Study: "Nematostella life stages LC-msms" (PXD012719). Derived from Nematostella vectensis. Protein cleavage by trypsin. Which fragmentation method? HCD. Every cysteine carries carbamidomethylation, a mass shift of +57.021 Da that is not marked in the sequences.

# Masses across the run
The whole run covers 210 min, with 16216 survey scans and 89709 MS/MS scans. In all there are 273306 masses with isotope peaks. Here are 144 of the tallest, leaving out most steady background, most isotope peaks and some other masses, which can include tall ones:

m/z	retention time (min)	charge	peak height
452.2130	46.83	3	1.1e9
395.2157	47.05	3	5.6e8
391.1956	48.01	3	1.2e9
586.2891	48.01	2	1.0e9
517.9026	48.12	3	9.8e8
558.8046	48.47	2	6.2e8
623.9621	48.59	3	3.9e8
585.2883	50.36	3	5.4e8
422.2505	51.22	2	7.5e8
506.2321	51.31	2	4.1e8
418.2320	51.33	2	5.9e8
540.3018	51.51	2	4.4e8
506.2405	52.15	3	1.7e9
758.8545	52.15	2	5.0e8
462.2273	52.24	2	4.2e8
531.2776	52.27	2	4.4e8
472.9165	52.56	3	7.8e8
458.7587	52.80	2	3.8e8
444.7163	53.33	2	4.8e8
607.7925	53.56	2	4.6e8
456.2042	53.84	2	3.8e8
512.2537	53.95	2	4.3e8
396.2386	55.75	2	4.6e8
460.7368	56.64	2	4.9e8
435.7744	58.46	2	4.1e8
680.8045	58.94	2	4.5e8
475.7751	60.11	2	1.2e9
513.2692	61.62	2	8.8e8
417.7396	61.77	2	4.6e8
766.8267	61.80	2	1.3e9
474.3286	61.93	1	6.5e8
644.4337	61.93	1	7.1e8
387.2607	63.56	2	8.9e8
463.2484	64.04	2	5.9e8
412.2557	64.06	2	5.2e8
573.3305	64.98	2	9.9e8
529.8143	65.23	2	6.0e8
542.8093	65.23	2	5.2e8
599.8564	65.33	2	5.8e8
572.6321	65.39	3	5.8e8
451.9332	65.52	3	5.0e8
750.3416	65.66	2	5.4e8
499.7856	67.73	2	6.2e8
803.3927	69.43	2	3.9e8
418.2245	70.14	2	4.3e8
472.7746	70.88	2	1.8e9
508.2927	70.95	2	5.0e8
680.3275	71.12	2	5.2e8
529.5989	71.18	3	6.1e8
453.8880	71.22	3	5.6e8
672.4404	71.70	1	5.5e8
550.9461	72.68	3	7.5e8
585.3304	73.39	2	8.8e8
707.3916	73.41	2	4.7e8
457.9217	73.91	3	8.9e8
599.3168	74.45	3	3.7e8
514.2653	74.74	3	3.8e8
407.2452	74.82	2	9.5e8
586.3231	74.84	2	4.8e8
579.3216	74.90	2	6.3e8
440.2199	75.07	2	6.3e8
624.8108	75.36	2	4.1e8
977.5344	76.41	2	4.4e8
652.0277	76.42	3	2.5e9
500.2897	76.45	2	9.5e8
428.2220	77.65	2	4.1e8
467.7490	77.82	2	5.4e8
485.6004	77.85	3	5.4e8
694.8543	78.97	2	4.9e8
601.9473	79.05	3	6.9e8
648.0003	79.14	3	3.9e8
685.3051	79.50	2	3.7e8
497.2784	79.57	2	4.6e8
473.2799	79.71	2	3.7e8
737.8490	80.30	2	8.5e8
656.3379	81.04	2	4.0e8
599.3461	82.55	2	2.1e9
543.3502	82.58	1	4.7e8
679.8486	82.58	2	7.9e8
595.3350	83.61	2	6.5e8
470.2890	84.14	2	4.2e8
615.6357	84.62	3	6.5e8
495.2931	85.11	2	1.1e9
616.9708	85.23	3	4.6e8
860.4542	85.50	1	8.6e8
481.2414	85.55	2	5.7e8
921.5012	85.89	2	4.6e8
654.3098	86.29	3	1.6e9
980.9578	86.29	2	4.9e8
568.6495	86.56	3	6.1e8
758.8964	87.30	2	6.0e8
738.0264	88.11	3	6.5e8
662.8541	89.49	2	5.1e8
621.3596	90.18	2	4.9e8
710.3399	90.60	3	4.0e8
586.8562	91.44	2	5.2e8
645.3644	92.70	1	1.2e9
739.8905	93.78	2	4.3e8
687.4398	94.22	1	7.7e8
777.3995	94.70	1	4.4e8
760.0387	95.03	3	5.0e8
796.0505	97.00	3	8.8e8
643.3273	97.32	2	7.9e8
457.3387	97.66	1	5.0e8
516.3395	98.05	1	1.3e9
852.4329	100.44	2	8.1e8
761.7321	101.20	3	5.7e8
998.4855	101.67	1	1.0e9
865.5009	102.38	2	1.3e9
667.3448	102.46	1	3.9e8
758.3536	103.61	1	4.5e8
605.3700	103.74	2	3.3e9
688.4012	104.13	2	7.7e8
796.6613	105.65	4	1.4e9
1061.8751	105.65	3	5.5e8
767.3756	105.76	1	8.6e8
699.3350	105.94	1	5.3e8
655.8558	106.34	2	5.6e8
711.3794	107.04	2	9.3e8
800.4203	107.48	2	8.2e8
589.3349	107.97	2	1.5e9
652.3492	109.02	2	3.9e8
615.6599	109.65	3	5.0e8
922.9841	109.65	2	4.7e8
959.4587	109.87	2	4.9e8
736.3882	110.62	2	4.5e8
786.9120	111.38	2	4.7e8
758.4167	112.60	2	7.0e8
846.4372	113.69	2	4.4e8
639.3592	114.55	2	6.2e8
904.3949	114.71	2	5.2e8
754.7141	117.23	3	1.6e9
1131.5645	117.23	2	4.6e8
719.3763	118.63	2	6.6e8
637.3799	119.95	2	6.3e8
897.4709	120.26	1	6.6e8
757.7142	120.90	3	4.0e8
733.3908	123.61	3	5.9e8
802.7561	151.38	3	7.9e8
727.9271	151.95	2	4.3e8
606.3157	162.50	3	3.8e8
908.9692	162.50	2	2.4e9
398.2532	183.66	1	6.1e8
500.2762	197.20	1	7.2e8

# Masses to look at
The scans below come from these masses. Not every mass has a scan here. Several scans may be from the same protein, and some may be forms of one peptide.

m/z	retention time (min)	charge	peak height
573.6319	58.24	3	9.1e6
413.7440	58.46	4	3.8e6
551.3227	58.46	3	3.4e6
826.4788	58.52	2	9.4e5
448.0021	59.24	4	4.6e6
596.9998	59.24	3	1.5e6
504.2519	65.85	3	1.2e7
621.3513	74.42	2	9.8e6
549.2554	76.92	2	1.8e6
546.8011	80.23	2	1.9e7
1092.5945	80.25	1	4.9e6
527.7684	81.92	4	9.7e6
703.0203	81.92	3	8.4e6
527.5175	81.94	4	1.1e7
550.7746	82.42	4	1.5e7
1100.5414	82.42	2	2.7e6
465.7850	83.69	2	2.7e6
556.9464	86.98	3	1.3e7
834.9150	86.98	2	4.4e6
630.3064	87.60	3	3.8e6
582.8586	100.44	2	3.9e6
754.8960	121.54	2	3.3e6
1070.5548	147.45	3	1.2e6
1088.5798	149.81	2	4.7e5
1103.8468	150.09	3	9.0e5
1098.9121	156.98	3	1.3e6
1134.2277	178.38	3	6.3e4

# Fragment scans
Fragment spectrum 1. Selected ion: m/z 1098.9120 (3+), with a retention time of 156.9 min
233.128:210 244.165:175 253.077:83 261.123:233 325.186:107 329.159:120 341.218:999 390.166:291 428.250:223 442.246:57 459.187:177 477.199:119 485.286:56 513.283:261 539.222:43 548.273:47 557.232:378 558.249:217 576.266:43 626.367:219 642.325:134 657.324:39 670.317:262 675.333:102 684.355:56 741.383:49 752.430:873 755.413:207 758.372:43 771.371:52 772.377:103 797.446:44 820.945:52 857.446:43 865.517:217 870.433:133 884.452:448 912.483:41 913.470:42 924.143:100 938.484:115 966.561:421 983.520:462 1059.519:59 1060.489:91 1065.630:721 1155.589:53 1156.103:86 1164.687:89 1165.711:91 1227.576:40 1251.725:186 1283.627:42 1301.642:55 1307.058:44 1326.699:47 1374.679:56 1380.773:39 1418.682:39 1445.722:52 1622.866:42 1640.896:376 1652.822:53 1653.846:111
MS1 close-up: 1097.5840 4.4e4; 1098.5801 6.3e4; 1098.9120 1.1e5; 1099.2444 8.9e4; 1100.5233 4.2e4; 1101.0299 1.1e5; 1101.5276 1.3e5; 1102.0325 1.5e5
Annotation:
244.165 → y2
341.218 → y3
428.250 → y4
752.430 → y7
865.517 → y8
966.561 → y9
1065.630 → y10
1164.687 → y11
1251.725 → y12
1380.773 → y13
1640.896 → y15
820.945 → y15(2+)
1155.589 → y21(2+)
329.159 → b3
442.246 → b4
513.283 → b5
626.367 → b6
755.413 → b7
884.452 → b8
983.520 → b9
1652.822 → b15
1622.866 → y15-18
485.286 → a5
233.128 → internal PY-28
261.123 → internal PY
325.186 → internal LPN
390.166 → internal PYE
477.199 → internal PYES
557.232 → internal PTGWD
576.266 → internal PYESV
670.317 → internal PTGWDI
675.333 → internal PYESVV
Match: AAWLALEEVPTGWDIPYESVVTLPNLSPPK selected as M+2
ID confidence: 0.99

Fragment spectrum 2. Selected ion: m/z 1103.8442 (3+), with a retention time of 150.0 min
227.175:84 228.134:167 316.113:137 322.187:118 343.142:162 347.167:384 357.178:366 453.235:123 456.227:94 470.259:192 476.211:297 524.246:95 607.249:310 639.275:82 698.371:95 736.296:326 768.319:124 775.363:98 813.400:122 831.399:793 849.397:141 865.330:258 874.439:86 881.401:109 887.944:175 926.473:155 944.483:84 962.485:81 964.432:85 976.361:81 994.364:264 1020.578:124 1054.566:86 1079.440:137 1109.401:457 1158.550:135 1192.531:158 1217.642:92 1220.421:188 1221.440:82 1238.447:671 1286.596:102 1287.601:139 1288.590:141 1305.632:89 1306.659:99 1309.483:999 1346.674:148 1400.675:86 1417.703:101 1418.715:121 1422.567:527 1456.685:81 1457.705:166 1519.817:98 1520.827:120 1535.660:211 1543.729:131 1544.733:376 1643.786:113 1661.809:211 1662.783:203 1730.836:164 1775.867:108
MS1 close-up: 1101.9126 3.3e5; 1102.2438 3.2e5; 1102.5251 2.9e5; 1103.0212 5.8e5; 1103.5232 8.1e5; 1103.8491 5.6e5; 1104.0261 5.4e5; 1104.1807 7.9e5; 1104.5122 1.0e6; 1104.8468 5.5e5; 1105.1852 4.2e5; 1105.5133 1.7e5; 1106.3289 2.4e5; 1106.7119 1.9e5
Annotation:
347.167 → y3
476.211 → y4
607.249 → y5
736.296 → y6
865.330 → y7
994.364 → y8
1109.401 → y9
1238.447 → y10
1309.483 → y11
1422.567 → y12
1535.660 → y13
768.319 → y13(2+)
1192.531 → y20(2+)
228.134 → b2
357.178 → b3
470.259 → b4
698.371 → b6
813.400 → b7
926.473 → b8
1054.566 → b9
1217.642 → b10
1346.674 → b11
1417.703 → b12
1661.809 → b14
831.399 → b14(2+)
887.944 → b15(2+)
944.483 → b16(2+)
1287.601 → b22(2+)
976.361 → y8-18
1220.421 → y10-18
1221.440 → y10-17
453.235 → b4-17
1400.675 → b12-17
1643.786 → b14-18
227.175 → internal LL
316.113 → internal AED
1418.715 → b12+i
Match: INELLDDLKYEAEDILLAEDEEEMEGDR
ID confidence: 0.99
Probably mixed in: GVDGFSVSGIEYLLEDSDFR [z=2] - y2 322.187, y4 524.246, y5 639.275, y7 881.401, y10 1286.596, y12 1456.685, y13 1543.729

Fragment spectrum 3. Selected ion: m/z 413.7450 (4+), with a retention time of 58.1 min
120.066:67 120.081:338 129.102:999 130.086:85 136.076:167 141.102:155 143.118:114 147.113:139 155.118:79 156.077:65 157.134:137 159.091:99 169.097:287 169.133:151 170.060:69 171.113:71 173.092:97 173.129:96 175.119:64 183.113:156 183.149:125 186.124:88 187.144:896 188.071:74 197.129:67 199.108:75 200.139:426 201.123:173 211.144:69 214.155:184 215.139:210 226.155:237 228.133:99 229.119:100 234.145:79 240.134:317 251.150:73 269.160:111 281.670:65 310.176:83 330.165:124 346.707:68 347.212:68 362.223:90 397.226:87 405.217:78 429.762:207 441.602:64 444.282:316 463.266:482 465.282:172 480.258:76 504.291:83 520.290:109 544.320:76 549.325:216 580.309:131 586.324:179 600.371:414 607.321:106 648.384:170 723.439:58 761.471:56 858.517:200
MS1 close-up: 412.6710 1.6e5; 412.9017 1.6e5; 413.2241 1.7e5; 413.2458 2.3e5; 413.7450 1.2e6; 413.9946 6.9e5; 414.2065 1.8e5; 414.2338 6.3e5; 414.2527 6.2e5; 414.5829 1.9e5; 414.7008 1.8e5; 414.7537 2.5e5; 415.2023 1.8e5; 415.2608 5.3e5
Annotation:
269.160 → y2
463.266 → y4
648.384 → y6
761.471 → y7
858.517 → y8
429.762 → y8(2+)
465.282 → y9(2+)
549.325 → y11(2+)
441.602 → y13(3+)
215.139 → b2
330.165 → b3
251.150 → y2-18
197.129 → b2-18
187.144 → a2
240.134 → internal PAA
Match: TIDPKPAAPIGKPPHL
ID confidence: 0.99

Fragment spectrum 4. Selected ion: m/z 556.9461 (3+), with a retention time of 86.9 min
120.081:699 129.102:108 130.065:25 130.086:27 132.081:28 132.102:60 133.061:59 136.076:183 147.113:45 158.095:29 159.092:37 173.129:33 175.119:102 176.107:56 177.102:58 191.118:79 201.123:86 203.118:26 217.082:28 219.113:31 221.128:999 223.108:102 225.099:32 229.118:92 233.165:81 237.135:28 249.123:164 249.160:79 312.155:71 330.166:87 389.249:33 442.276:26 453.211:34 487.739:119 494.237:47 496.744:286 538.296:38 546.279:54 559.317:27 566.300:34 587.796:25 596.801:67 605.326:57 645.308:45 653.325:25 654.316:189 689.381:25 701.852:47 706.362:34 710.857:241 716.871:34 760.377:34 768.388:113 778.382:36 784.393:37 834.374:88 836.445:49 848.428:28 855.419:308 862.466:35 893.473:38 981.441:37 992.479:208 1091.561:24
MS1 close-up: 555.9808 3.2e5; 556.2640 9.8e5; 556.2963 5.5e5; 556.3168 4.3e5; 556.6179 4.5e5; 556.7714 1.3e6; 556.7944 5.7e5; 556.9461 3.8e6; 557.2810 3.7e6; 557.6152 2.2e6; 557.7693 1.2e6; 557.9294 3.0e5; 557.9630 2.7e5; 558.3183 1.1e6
Annotation:
175.119 → y1
389.249 → y3
605.326 → y5
768.388 → y6
855.419 → y7
992.479 → y8
496.744 → y8(2+)
546.279 → y9(2+)
596.801 → y10(2+)
654.316 → y11(2+)
710.857 → y12(2+)
784.393 → y13(2+)
249.123 → b2
487.739 → y8-18(2+)
587.796 → y10-18(2+)
645.308 → y11-18(2+)
701.852 → y12-18(2+)
221.128 → a2
173.129 → internal TV-28
201.123 → internal TV
217.082 → internal DT
225.099 → internal HS
229.118 → internal ID
237.135 → internal VH
312.155 → internal IDT-18
330.166 → internal IDT
453.211 → internal DTVH
120.081 → F immonium
136.076 → Y immonium
Match: TFIDTVHSYSETIR
ID confidence: 0.99

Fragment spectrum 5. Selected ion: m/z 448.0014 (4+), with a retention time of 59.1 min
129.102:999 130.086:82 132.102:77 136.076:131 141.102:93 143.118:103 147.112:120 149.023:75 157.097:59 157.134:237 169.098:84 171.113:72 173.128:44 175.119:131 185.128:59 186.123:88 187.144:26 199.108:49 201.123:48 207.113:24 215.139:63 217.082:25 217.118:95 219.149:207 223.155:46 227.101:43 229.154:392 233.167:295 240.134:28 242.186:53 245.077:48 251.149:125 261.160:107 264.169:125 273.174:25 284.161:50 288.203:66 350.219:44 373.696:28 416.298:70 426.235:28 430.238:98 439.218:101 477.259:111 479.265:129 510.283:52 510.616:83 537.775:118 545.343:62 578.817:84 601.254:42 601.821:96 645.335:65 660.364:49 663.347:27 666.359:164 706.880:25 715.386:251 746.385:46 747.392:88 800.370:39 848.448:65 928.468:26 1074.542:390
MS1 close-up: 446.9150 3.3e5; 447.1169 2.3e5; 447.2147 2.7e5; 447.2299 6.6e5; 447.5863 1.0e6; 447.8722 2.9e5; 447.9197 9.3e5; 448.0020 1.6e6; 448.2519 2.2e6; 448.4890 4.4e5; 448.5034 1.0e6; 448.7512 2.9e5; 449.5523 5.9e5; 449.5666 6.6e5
Annotation:
175.119 → y1
288.203 → y2
416.298 → y3
545.343 → y4
273.174 → y4(2+)
660.364 → y5
848.448 → y7
1074.542 → y9
537.775 → y9(2+)
601.821 → y10(2+)
715.386 → y13(2+)
477.259 → y13(3+)
510.283 → y14(3+)
261.160 → b2
264.169 → y4-18(2+)
233.167 → a2
510.616 → y14(3+)+i
Match: IFVGGLKPETSDEKIR
ID confidence: 0.99

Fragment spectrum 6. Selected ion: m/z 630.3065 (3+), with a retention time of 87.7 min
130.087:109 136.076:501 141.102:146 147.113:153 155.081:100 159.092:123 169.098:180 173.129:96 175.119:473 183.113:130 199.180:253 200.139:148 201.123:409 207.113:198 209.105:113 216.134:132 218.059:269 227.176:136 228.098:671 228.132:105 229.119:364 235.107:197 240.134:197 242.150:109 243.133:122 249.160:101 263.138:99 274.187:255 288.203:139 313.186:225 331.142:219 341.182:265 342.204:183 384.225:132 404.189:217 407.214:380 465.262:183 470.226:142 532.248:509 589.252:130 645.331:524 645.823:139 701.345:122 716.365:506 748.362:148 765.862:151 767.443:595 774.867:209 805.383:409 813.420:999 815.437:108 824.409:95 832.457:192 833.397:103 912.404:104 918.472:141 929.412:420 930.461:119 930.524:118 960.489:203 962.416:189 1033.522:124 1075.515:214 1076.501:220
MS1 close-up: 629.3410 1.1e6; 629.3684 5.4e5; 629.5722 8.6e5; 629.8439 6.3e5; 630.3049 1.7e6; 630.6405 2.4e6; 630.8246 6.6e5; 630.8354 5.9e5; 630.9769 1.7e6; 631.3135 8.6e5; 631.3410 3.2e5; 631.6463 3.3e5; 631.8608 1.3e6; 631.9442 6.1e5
Annotation:
175.119 → y1
404.189 → y3
532.248 → y4
645.331 → y5
716.365 → y6
813.420 → y7
407.214 → y7(2+)
960.489 → y8
1075.515 → y9
645.823 → y11(2+)
774.867 → y13(2+)
228.098 → b2
341.182 → b3
470.226 → b4
929.412 → b8
701.345 → y12-18(2+)
765.862 → y13-18(2+)
313.186 → a3
141.102 → internal PA-28
169.098 → internal PA
200.139 → internal NL-28
216.134 → internal SK
228.132 → internal NL
242.150 → internal LQ
243.133 → internal LE
Match: (ac)-ANLEESKDFPALQNDR
ID confidence: 0.99

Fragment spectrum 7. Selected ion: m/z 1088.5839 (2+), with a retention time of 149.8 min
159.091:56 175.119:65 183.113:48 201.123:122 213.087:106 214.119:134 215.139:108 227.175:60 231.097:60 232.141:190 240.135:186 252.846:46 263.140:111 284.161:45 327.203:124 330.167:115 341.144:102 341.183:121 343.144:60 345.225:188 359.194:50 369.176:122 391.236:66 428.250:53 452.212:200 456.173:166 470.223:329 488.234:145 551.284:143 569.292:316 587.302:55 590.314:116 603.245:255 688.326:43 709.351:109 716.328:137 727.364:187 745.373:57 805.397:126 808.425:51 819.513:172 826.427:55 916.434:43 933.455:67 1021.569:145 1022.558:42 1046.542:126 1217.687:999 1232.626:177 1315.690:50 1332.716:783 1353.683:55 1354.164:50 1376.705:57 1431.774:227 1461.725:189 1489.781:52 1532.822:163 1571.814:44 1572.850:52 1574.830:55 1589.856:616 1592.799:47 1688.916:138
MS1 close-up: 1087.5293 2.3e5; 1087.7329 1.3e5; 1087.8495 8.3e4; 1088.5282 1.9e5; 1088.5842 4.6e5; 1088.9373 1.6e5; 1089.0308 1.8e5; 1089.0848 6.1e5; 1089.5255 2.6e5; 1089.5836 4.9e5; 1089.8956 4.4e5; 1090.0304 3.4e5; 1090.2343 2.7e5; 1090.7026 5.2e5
Annotation:
175.119 → y1
232.141 → y2
345.225 → y3
819.513 → y7
1021.569 → y9
1217.687 → y11
1332.716 → y12
1431.774 → y13
1532.822 → y14
1589.856 → y15
1688.916 → y16
359.194 → b4
488.234 → b5
587.302 → b6
745.373 → b8
1315.690 → y12-17
240.135 → b3-18
341.183 → b4-18
470.223 → b5-18
569.292 → b6-18
727.364 → b8-18
826.427 → b9-18
183.113 → internal TV-18
201.123 → internal TV
213.087 → internal DP
215.139 → internal LT
227.175 → internal II
231.097 → internal TE
284.161 → internal PVS
330.167 → internal VTE
Match: GTVTEVGTVDPVSDFLTIIGR
ID confidence: 0.99

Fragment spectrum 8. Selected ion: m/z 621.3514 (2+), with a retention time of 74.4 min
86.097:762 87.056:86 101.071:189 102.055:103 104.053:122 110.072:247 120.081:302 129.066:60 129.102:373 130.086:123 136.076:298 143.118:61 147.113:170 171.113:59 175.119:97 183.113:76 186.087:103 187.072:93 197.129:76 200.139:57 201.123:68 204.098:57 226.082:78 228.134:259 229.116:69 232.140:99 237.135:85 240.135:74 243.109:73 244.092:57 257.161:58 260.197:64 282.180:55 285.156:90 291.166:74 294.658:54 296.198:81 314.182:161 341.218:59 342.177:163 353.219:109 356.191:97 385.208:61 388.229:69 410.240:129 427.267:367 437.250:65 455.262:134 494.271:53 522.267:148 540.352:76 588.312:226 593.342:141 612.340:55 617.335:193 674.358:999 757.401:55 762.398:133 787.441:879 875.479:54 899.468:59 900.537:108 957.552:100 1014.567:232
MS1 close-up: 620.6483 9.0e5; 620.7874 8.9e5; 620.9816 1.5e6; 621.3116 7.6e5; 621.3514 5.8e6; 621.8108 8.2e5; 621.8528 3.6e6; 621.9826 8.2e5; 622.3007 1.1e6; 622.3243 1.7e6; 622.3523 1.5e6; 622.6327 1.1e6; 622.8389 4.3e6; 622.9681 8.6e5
Annotation:
175.119 → y1
232.140 → y2
388.229 → y4
617.335 → y7
674.358 → y8
787.441 → y9
900.537 → y10
957.552 → y11
1014.567 → y12
129.066 → b2
228.134 → b3
285.156 → b4
342.177 → b5
455.262 → b6
314.182 → y3-17
437.250 → b6-18
101.071 → a2
200.139 → a3
257.161 → a4
427.267 → a6
612.340 → precursor-18(2+)
143.118 → internal GI-28
171.113 → internal GI
341.218 → internal GGIL
86.097 → L/I immonium
Match: AGVGGILGGTAGVGR
ID confidence: 0.99

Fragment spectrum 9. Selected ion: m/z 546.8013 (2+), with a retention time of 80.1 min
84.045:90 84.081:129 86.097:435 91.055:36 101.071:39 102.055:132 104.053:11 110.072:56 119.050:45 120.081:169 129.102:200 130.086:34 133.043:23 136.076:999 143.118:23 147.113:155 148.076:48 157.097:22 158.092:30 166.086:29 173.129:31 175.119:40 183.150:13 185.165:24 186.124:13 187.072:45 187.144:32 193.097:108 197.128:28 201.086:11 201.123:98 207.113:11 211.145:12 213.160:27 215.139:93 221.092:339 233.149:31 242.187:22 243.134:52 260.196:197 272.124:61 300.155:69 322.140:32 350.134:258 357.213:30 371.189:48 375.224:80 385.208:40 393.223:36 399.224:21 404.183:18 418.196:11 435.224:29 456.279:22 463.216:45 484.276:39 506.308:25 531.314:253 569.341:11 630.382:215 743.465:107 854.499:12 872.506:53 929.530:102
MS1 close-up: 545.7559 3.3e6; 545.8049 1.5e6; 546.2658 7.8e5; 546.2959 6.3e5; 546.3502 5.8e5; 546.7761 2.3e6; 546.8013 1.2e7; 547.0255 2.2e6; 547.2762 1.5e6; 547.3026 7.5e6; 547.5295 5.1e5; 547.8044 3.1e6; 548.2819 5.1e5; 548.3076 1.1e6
Annotation:
147.113 → y1
260.196 → y2
375.224 → y3
531.314 → y5
630.382 → y6
743.465 → y7
872.506 → y8
929.530 → y9
221.092 → b2
350.134 → b3
463.216 → b4
129.102 → y1-18
130.086 → y1-17
242.187 → y2-18
357.213 → y3-18
456.279 → y4-18
854.499 → y8-18
193.097 → a2
322.140 → a3
435.224 → a4
157.097 → internal VG
185.165 → internal LV-28
187.072 → internal GE
213.160 → internal LV
215.139 → internal EL-28
243.134 → internal EL
272.124 → internal GVD
300.155 → internal GEL
385.208 → internal GVDI
399.224 → internal GELV
84.045 → E-18 immonium
84.081 → K-17 immonium
86.097 → L/I immonium
102.055 → E immonium
136.076 → Y immonium
Match: YGELVGVDIK
ID confidence: 0.99

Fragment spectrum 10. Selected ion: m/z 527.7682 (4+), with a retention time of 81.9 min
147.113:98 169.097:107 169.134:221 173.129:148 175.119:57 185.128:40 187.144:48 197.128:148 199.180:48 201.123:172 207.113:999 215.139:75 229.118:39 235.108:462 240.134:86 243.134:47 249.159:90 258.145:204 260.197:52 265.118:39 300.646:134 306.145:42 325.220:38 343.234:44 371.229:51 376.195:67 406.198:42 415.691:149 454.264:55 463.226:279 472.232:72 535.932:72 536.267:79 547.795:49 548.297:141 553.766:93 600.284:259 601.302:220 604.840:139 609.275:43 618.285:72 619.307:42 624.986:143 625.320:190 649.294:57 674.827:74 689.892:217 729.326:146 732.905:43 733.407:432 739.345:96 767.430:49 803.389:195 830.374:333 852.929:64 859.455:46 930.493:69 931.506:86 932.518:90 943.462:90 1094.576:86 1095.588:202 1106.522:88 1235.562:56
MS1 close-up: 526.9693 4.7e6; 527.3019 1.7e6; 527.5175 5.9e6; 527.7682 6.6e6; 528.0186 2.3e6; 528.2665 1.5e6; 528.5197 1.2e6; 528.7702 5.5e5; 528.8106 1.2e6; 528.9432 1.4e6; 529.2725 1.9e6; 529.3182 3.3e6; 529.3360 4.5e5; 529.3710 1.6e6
Annotation:
175.119 → y1
376.195 → y3
463.226 → y4
600.284 → y5
300.646 → y5(2+)
729.326 → y6
830.374 → y7
415.691 → y7(2+)
943.462 → y8
472.232 → y8(2+)
1106.522 → y9
553.766 → y9(2+)
1235.562 → y10
618.285 → y10(2+)
674.827 → y11(2+)
739.345 → y12(2+)
803.389 → y13(2+)
535.932 → y13(3+)
852.929 → y14(2+)
601.302 → y15(3+)
624.986 → y16(3+)
235.108 → b2
306.145 → b3
609.275 → y10-18(2+)
207.113 → a2
169.097 → internal AP
169.134 → internal PV-28
187.144 → internal IT-28
197.128 → internal PV
215.139 → internal IT
240.134 → internal KE-18
243.134 → internal EI
258.145 → internal KE
325.220 → internal PVK
371.229 → internal KEI
406.198 → internal IEY
454.264 → internal PVKE
536.267 → y13(3+)+i
625.320 → y16(3+)+i
Match: AYAPVKEIEYITEHSSNR selected as M+1
ID confidence: 0.99

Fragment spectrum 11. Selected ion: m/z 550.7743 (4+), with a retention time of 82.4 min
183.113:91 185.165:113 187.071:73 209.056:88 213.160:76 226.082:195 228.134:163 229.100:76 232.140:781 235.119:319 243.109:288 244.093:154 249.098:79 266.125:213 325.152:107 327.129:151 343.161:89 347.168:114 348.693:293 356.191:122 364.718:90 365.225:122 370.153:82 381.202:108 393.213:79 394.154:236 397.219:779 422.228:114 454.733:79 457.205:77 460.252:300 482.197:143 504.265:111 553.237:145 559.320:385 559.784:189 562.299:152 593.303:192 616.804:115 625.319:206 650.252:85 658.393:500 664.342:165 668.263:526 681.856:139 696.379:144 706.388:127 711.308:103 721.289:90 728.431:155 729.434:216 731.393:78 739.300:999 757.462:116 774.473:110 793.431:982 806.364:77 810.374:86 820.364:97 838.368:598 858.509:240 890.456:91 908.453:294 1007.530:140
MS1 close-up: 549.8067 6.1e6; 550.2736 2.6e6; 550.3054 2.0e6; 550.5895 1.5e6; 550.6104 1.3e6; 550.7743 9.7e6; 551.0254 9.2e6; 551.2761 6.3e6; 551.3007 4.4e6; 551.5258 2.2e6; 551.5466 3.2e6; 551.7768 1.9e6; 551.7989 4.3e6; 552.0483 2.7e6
Annotation:
232.140 → y2
347.168 → y3
460.252 → y4
559.320 → y5
696.379 → y6
348.693 → y6(2+)
793.431 → y7
397.219 → y7(2+)
908.453 → y8
454.733 → y8(2+)
1007.530 → y9
504.265 → y9(2+)
625.319 → y11(2+)
681.856 → y12(2+)
731.393 → y13(2+)
266.125 → b2
482.197 → b4
553.237 → b5
668.263 → b6
739.300 → b7
370.153 → b7(2+)
838.368 → b8
559.784 → y10-17(2+)
616.804 → y11-17(2+)
249.098 → b2-17
650.252 → b6-18
721.289 → b7-18
820.364 → b8-18
711.308 → a7
810.374 → a8
185.165 → internal VL-28
187.071 → internal AD
213.160 → internal VL
228.134 → internal LN
235.119 → internal PH
243.109 → internal NQ
343.161 → internal QVD
356.191 → internal LNQ
457.205 → internal NQVD
562.299 → internal PHVLD
Match: HQSEADAVLNQVDPHVLDGR
ID confidence: 0.99

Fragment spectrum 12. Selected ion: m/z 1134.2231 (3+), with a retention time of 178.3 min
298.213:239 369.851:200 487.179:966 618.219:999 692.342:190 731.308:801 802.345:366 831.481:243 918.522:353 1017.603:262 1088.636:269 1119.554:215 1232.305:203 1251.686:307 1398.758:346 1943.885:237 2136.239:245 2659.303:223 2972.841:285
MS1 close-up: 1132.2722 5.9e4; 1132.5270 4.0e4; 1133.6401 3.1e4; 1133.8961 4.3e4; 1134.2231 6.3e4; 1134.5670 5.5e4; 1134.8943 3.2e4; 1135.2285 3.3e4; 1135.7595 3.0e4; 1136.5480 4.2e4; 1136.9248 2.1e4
Annotation:
1398.758 → y25(2+)
487.179 → b4
731.308 → b13(2+)
Match: NQDEDEMLGDVSKLKNLVLSGEDETVVQHR selected as M+3
ID confidence: 0.25
Other possibilities: NQDEDEMLGDVSKLKN(deam)LVLSGEDETVVQHR selected as M+2, probability 0.10

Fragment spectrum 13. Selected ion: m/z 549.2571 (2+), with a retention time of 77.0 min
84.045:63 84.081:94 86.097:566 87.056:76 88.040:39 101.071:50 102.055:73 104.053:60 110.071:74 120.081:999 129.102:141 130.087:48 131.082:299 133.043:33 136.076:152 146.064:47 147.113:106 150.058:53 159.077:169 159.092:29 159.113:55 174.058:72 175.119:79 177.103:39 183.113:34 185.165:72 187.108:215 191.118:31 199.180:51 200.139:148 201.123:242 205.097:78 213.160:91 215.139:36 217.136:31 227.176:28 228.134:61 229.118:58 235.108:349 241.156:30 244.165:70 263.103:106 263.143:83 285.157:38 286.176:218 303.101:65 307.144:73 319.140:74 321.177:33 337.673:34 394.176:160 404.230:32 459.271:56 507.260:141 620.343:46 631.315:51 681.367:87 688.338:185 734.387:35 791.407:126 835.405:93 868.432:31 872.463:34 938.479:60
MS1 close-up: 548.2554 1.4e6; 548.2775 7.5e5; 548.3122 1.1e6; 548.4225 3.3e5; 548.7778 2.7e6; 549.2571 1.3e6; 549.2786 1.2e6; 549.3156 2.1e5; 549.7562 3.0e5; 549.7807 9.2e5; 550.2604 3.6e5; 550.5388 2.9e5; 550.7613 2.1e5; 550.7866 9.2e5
Annotation:
175.119 → y1
459.271 → y4
631.315 → y6
688.338 → y7
835.405 → y8
263.103 → b2
88.040 → a1
235.108 → a2
285.157 → internal VNA
87.056 → N immonium
120.081 → F immonium
Match: DFFGGDVNAR
ID confidence: 0.98

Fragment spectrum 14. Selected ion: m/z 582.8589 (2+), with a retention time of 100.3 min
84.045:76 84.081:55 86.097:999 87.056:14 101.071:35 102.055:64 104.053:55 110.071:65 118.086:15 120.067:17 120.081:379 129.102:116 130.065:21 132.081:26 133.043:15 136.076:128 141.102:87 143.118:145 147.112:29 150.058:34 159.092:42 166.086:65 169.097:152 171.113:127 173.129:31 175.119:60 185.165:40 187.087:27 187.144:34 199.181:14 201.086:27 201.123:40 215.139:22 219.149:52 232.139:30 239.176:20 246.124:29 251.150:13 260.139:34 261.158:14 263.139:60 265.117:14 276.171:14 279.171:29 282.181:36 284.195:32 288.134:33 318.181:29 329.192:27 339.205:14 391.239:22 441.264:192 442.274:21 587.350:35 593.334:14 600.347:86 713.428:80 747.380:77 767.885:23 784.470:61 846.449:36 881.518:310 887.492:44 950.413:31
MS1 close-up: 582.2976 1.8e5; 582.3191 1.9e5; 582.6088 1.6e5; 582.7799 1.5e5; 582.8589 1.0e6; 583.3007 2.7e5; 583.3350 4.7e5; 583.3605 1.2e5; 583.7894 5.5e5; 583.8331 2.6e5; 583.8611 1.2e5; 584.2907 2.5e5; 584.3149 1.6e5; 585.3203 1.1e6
Annotation:
175.119 → y1
329.192 → y3
442.274 → y4
600.347 → y6
713.428 → y7
784.470 → y8
881.518 → y9
441.264 → y9(2+)
171.113 → b2
284.195 → b3
143.118 → a2
141.102 → internal PA-28
169.097 → internal PA
187.144 → internal TL-28
215.139 → internal TL
282.181 → internal IPA
339.205 → internal PALG
86.097 → L/I immonium
Match: GIIPALGTLGPR
ID confidence: 0.99

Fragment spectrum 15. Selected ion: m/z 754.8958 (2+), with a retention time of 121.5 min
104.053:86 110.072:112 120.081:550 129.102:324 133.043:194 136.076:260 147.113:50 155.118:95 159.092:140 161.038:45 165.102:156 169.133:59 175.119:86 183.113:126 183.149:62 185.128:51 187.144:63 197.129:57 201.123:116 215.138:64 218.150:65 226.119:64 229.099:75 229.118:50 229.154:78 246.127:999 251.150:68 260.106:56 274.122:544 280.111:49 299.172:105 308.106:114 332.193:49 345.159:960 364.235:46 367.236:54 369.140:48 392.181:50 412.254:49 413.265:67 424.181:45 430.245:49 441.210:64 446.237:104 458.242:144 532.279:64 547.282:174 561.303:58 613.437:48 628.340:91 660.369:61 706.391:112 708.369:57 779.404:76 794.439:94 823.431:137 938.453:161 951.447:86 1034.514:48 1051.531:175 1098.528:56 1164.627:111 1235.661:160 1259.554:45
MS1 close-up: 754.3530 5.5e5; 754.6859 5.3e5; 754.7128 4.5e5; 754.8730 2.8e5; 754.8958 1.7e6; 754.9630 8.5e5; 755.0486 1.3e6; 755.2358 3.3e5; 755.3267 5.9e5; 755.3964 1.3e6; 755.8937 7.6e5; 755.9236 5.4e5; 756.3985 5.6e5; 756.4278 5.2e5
Annotation:
147.113 → y1
1051.531 → y8
1164.627 → y9
1235.661 → y10
274.122 → b2
345.159 → b3
458.242 → b4
129.102 → y1-18
1034.514 → y8-17
133.043 → a1
246.127 → a2
430.245 → a4
185.128 → internal IA
229.099 → internal MP
104.053 → M immonium
110.072 → H immonium
120.081 → F immonium
136.076 → Y immonium
Match: CIAIKMPFTHYK
ID confidence: 0.85

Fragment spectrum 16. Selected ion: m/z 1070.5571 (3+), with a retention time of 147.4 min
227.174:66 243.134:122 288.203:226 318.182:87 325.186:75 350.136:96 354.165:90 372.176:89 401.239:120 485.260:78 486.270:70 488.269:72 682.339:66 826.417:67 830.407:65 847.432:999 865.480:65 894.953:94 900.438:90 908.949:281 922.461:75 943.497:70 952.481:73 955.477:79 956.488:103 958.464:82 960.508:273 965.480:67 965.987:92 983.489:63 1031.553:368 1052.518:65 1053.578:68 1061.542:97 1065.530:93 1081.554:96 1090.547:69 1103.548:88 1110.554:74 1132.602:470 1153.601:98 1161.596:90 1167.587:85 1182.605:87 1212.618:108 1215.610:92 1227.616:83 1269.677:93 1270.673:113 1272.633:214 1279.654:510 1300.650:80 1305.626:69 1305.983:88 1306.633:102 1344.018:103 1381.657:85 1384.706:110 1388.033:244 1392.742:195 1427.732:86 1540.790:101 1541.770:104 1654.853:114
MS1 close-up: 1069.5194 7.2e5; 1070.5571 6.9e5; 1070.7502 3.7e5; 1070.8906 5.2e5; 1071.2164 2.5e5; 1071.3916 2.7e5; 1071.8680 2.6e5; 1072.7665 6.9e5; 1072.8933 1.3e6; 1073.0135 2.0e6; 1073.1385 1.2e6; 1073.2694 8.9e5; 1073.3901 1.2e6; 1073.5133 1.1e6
Annotation:
288.203 → y2
847.432 → y7
960.508 → y8
1031.553 → y9
1132.602 → y10
1279.654 → y11
1392.742 → y12
318.182 → b3
865.480 → b8
908.949 → b15(2+)
965.480 → b16(2+)
830.407 → y7-17
943.497 → y8-17
900.438 → b15-17(2+)
956.488 → b16-18(2+)
227.174 → internal LL
965.987 → b16(2+)+i
Match: LGFLSPHIKEEYECLLFTALPFAEDLR selected as M+1
ID confidence: 0.90

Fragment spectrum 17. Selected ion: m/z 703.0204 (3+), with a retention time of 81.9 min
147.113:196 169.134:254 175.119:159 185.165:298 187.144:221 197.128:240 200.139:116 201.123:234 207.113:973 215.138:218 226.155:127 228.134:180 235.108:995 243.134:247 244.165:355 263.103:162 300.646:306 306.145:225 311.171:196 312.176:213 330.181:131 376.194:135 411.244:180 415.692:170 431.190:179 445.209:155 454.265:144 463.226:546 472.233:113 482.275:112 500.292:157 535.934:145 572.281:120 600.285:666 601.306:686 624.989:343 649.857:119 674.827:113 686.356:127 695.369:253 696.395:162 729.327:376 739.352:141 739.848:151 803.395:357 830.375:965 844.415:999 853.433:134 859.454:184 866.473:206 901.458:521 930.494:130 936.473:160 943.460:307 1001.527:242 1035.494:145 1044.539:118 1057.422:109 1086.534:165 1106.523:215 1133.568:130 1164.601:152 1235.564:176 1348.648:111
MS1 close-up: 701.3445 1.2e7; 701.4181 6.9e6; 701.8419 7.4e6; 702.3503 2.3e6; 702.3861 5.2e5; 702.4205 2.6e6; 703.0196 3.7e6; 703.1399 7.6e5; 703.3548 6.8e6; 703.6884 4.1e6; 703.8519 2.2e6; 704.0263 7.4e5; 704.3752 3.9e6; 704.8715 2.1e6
Annotation:
175.119 → y1
376.194 → y3
463.226 → y4
600.285 → y5
300.646 → y5(2+)
729.327 → y6
830.375 → y7
415.692 → y7(2+)
943.460 → y8
472.233 → y8(2+)
1106.523 → y9
1235.564 → y10
1348.648 → y11
674.827 → y11(2+)
739.352 → y12(2+)
803.395 → y13(2+)
901.458 → y15(2+)
601.306 → y15(3+)
624.989 → y16(3+)
235.108 → b2
306.145 → b3
1001.527 → b9
1164.601 → b10
844.415 → y14-17(2+)
207.113 → a2
169.134 → internal PV-28
187.144 → internal IT-28
197.128 → internal PV
215.138 → internal IT
243.134 → internal EI
454.265 → internal PVKE
696.395 → internal PVKEIE
739.848 → y12(2+)+i
Match: AYAPVKEIEYITEHSSNR
ID confidence: 0.99

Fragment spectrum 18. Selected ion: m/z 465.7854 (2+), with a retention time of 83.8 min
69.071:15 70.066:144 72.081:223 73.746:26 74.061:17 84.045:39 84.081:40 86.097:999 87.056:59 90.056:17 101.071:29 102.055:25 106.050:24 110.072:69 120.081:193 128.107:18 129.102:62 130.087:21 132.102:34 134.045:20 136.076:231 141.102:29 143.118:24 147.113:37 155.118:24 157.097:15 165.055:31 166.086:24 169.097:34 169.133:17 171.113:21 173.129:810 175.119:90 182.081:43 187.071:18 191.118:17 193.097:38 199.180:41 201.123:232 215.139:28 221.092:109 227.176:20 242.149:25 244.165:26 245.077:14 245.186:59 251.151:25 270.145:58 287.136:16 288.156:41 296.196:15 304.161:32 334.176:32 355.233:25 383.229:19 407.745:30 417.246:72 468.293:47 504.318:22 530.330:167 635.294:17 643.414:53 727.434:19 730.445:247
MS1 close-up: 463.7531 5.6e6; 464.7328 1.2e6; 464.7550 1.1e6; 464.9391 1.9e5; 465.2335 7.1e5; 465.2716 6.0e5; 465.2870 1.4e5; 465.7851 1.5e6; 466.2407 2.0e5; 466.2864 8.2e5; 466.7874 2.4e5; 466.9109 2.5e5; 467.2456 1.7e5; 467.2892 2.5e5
Annotation:
175.119 → y1
304.161 → y2
417.246 → y3
530.330 → y4
643.414 → y5
730.445 → y6
201.123 → b2
288.156 → b3
287.136 → y2-17
270.145 → b3-18
383.229 → b4-18
173.129 → a2
199.180 → internal IL-28
227.176 → internal IL
84.045 → E-18 immonium
86.097 → L/I immonium
102.055 → E immonium
Match: SLSILLER
ID confidence: 0.99

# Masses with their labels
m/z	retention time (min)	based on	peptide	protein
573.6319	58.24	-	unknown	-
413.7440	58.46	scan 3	TIDPKPAAPIGKPPHL	RRM domain-containing protein (A7SCX6)
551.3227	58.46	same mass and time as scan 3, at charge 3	TIDPKPAAPIGKPPHL	RRM domain-containing protein (A7SCX6)
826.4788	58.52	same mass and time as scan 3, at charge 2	TIDPKPAAPIGKPPHL	RRM domain-containing protein (A7SCX6)
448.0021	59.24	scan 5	IFVGGLKPETSDEKIR	RRM domain-containing protein (A7SCX6)
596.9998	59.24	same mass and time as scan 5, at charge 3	IFVGGLKPETSDEKIR	RRM domain-containing protein (A7SCX6)
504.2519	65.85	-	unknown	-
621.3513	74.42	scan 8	AGVGGILGGTAGVGR	SAFB-like transcription modulator (A7SAZ9)
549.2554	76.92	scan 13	DFFGGDVNAR	SAFB-like transcription modulator (A7SAZ9)
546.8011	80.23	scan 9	YGELVGVDIK	RRM domain-containing protein (A7SCX6)
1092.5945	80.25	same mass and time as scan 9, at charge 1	YGELVGVDIK	RRM domain-containing protein (A7SCX6)
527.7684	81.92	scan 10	AYAPVKEIEYITEHSSNR selected as M+1	RRM domain-containing protein (A7SCX6)
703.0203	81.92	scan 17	AYAPVKEIEYITEHSSNR	RRM domain-containing protein (A7SCX6)
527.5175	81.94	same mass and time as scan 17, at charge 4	AYAPVKEIEYITEHSSNR	RRM domain-containing protein (A7SCX6)
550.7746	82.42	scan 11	HQSEADAVLNQVDPHVLDGR	RRM domain-containing protein (A7SCX6)
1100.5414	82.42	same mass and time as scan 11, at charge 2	HQSEADAVLNQVDPHVLDGR	RRM domain-containing protein (A7SCX6)
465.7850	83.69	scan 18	SLSILLER	SAFB-like transcription modulator (A7SAZ9)
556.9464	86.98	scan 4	TFIDTVHSYSETIR	Uroporphyrinogen decarboxylase (A7SJQ0)
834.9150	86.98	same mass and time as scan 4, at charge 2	TFIDTVHSYSETIR	Uroporphyrinogen decarboxylase (A7SJQ0)
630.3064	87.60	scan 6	(ac)-ANLEESKDFPALQNDR	Uroporphyrinogen decarboxylase (A7SJQ0)
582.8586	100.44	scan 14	GIIPALGTLGPR	RRM domain-containing protein (A7SCX6)
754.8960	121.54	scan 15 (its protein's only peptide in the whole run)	CIAIKMPFTHYK	G-protein coupled receptors family 1 profile domain-containing protein (A7SSY9) (rests on one peptide)
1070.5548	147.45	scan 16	LGFLSPHIKEEYECLLFTALPFAEDLR selected as M+1	Ku domain-containing protein (A7SI21)
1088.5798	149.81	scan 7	GTVTEVGTVDPVSDFLTIIGR	Ku domain-containing protein (A7SI21)
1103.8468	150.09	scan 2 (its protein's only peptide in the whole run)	INELLDDLKYEAEDILLAEDEEEMEGDR	Uncharacterized protein (A7SB57) (rests on one peptide)
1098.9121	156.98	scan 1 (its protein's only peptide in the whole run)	AAWLALEEVPTGWDIPYESVVTLPNLSPPK selected as M+2	Kazal-like domain-containing protein (A7RGA2) (rests on one peptide)
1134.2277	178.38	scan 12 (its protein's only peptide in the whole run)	NQDEDEMLGDVSKLKNLVLSGEDETVVQHR selected as M+3 (only a guess)	UBC core domain-containing protein (A7RKM3), if the peptide is right (rests on one peptide)

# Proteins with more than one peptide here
- Scans 3, 5, 9, 10, 11, 14 and 17: 6 peptides of RRM domain-containing protein (NEMVEDRAFT_v1g233029, A7SCX6). These scans cover residues 52-61, 79-114, 119-134, 140-157 and 212-223 of its 305 residues.
- Scans 4 and 6: 2 peptides of Uroporphyrinogen decarboxylase (NEMVEDRAFT_v1g190553, A7SJQ0). These scans cover residues 2-17 and 349-362 of its 371 residues.
- Scans 7 and 16: 2 peptides of Ku domain-containing protein (NEMVEDRAFT_v1g245417, A7SI21). These scans cover residues 204-230 and 391-411 of its 483 residues.
- Scans 8, 13 and 18: 3 peptides of SAFB-like transcription modulator (NEMVEDRAFT_v1g244062, A7SAZ9). These scans cover residues 774-783 and 868-890 of its 1105 residues.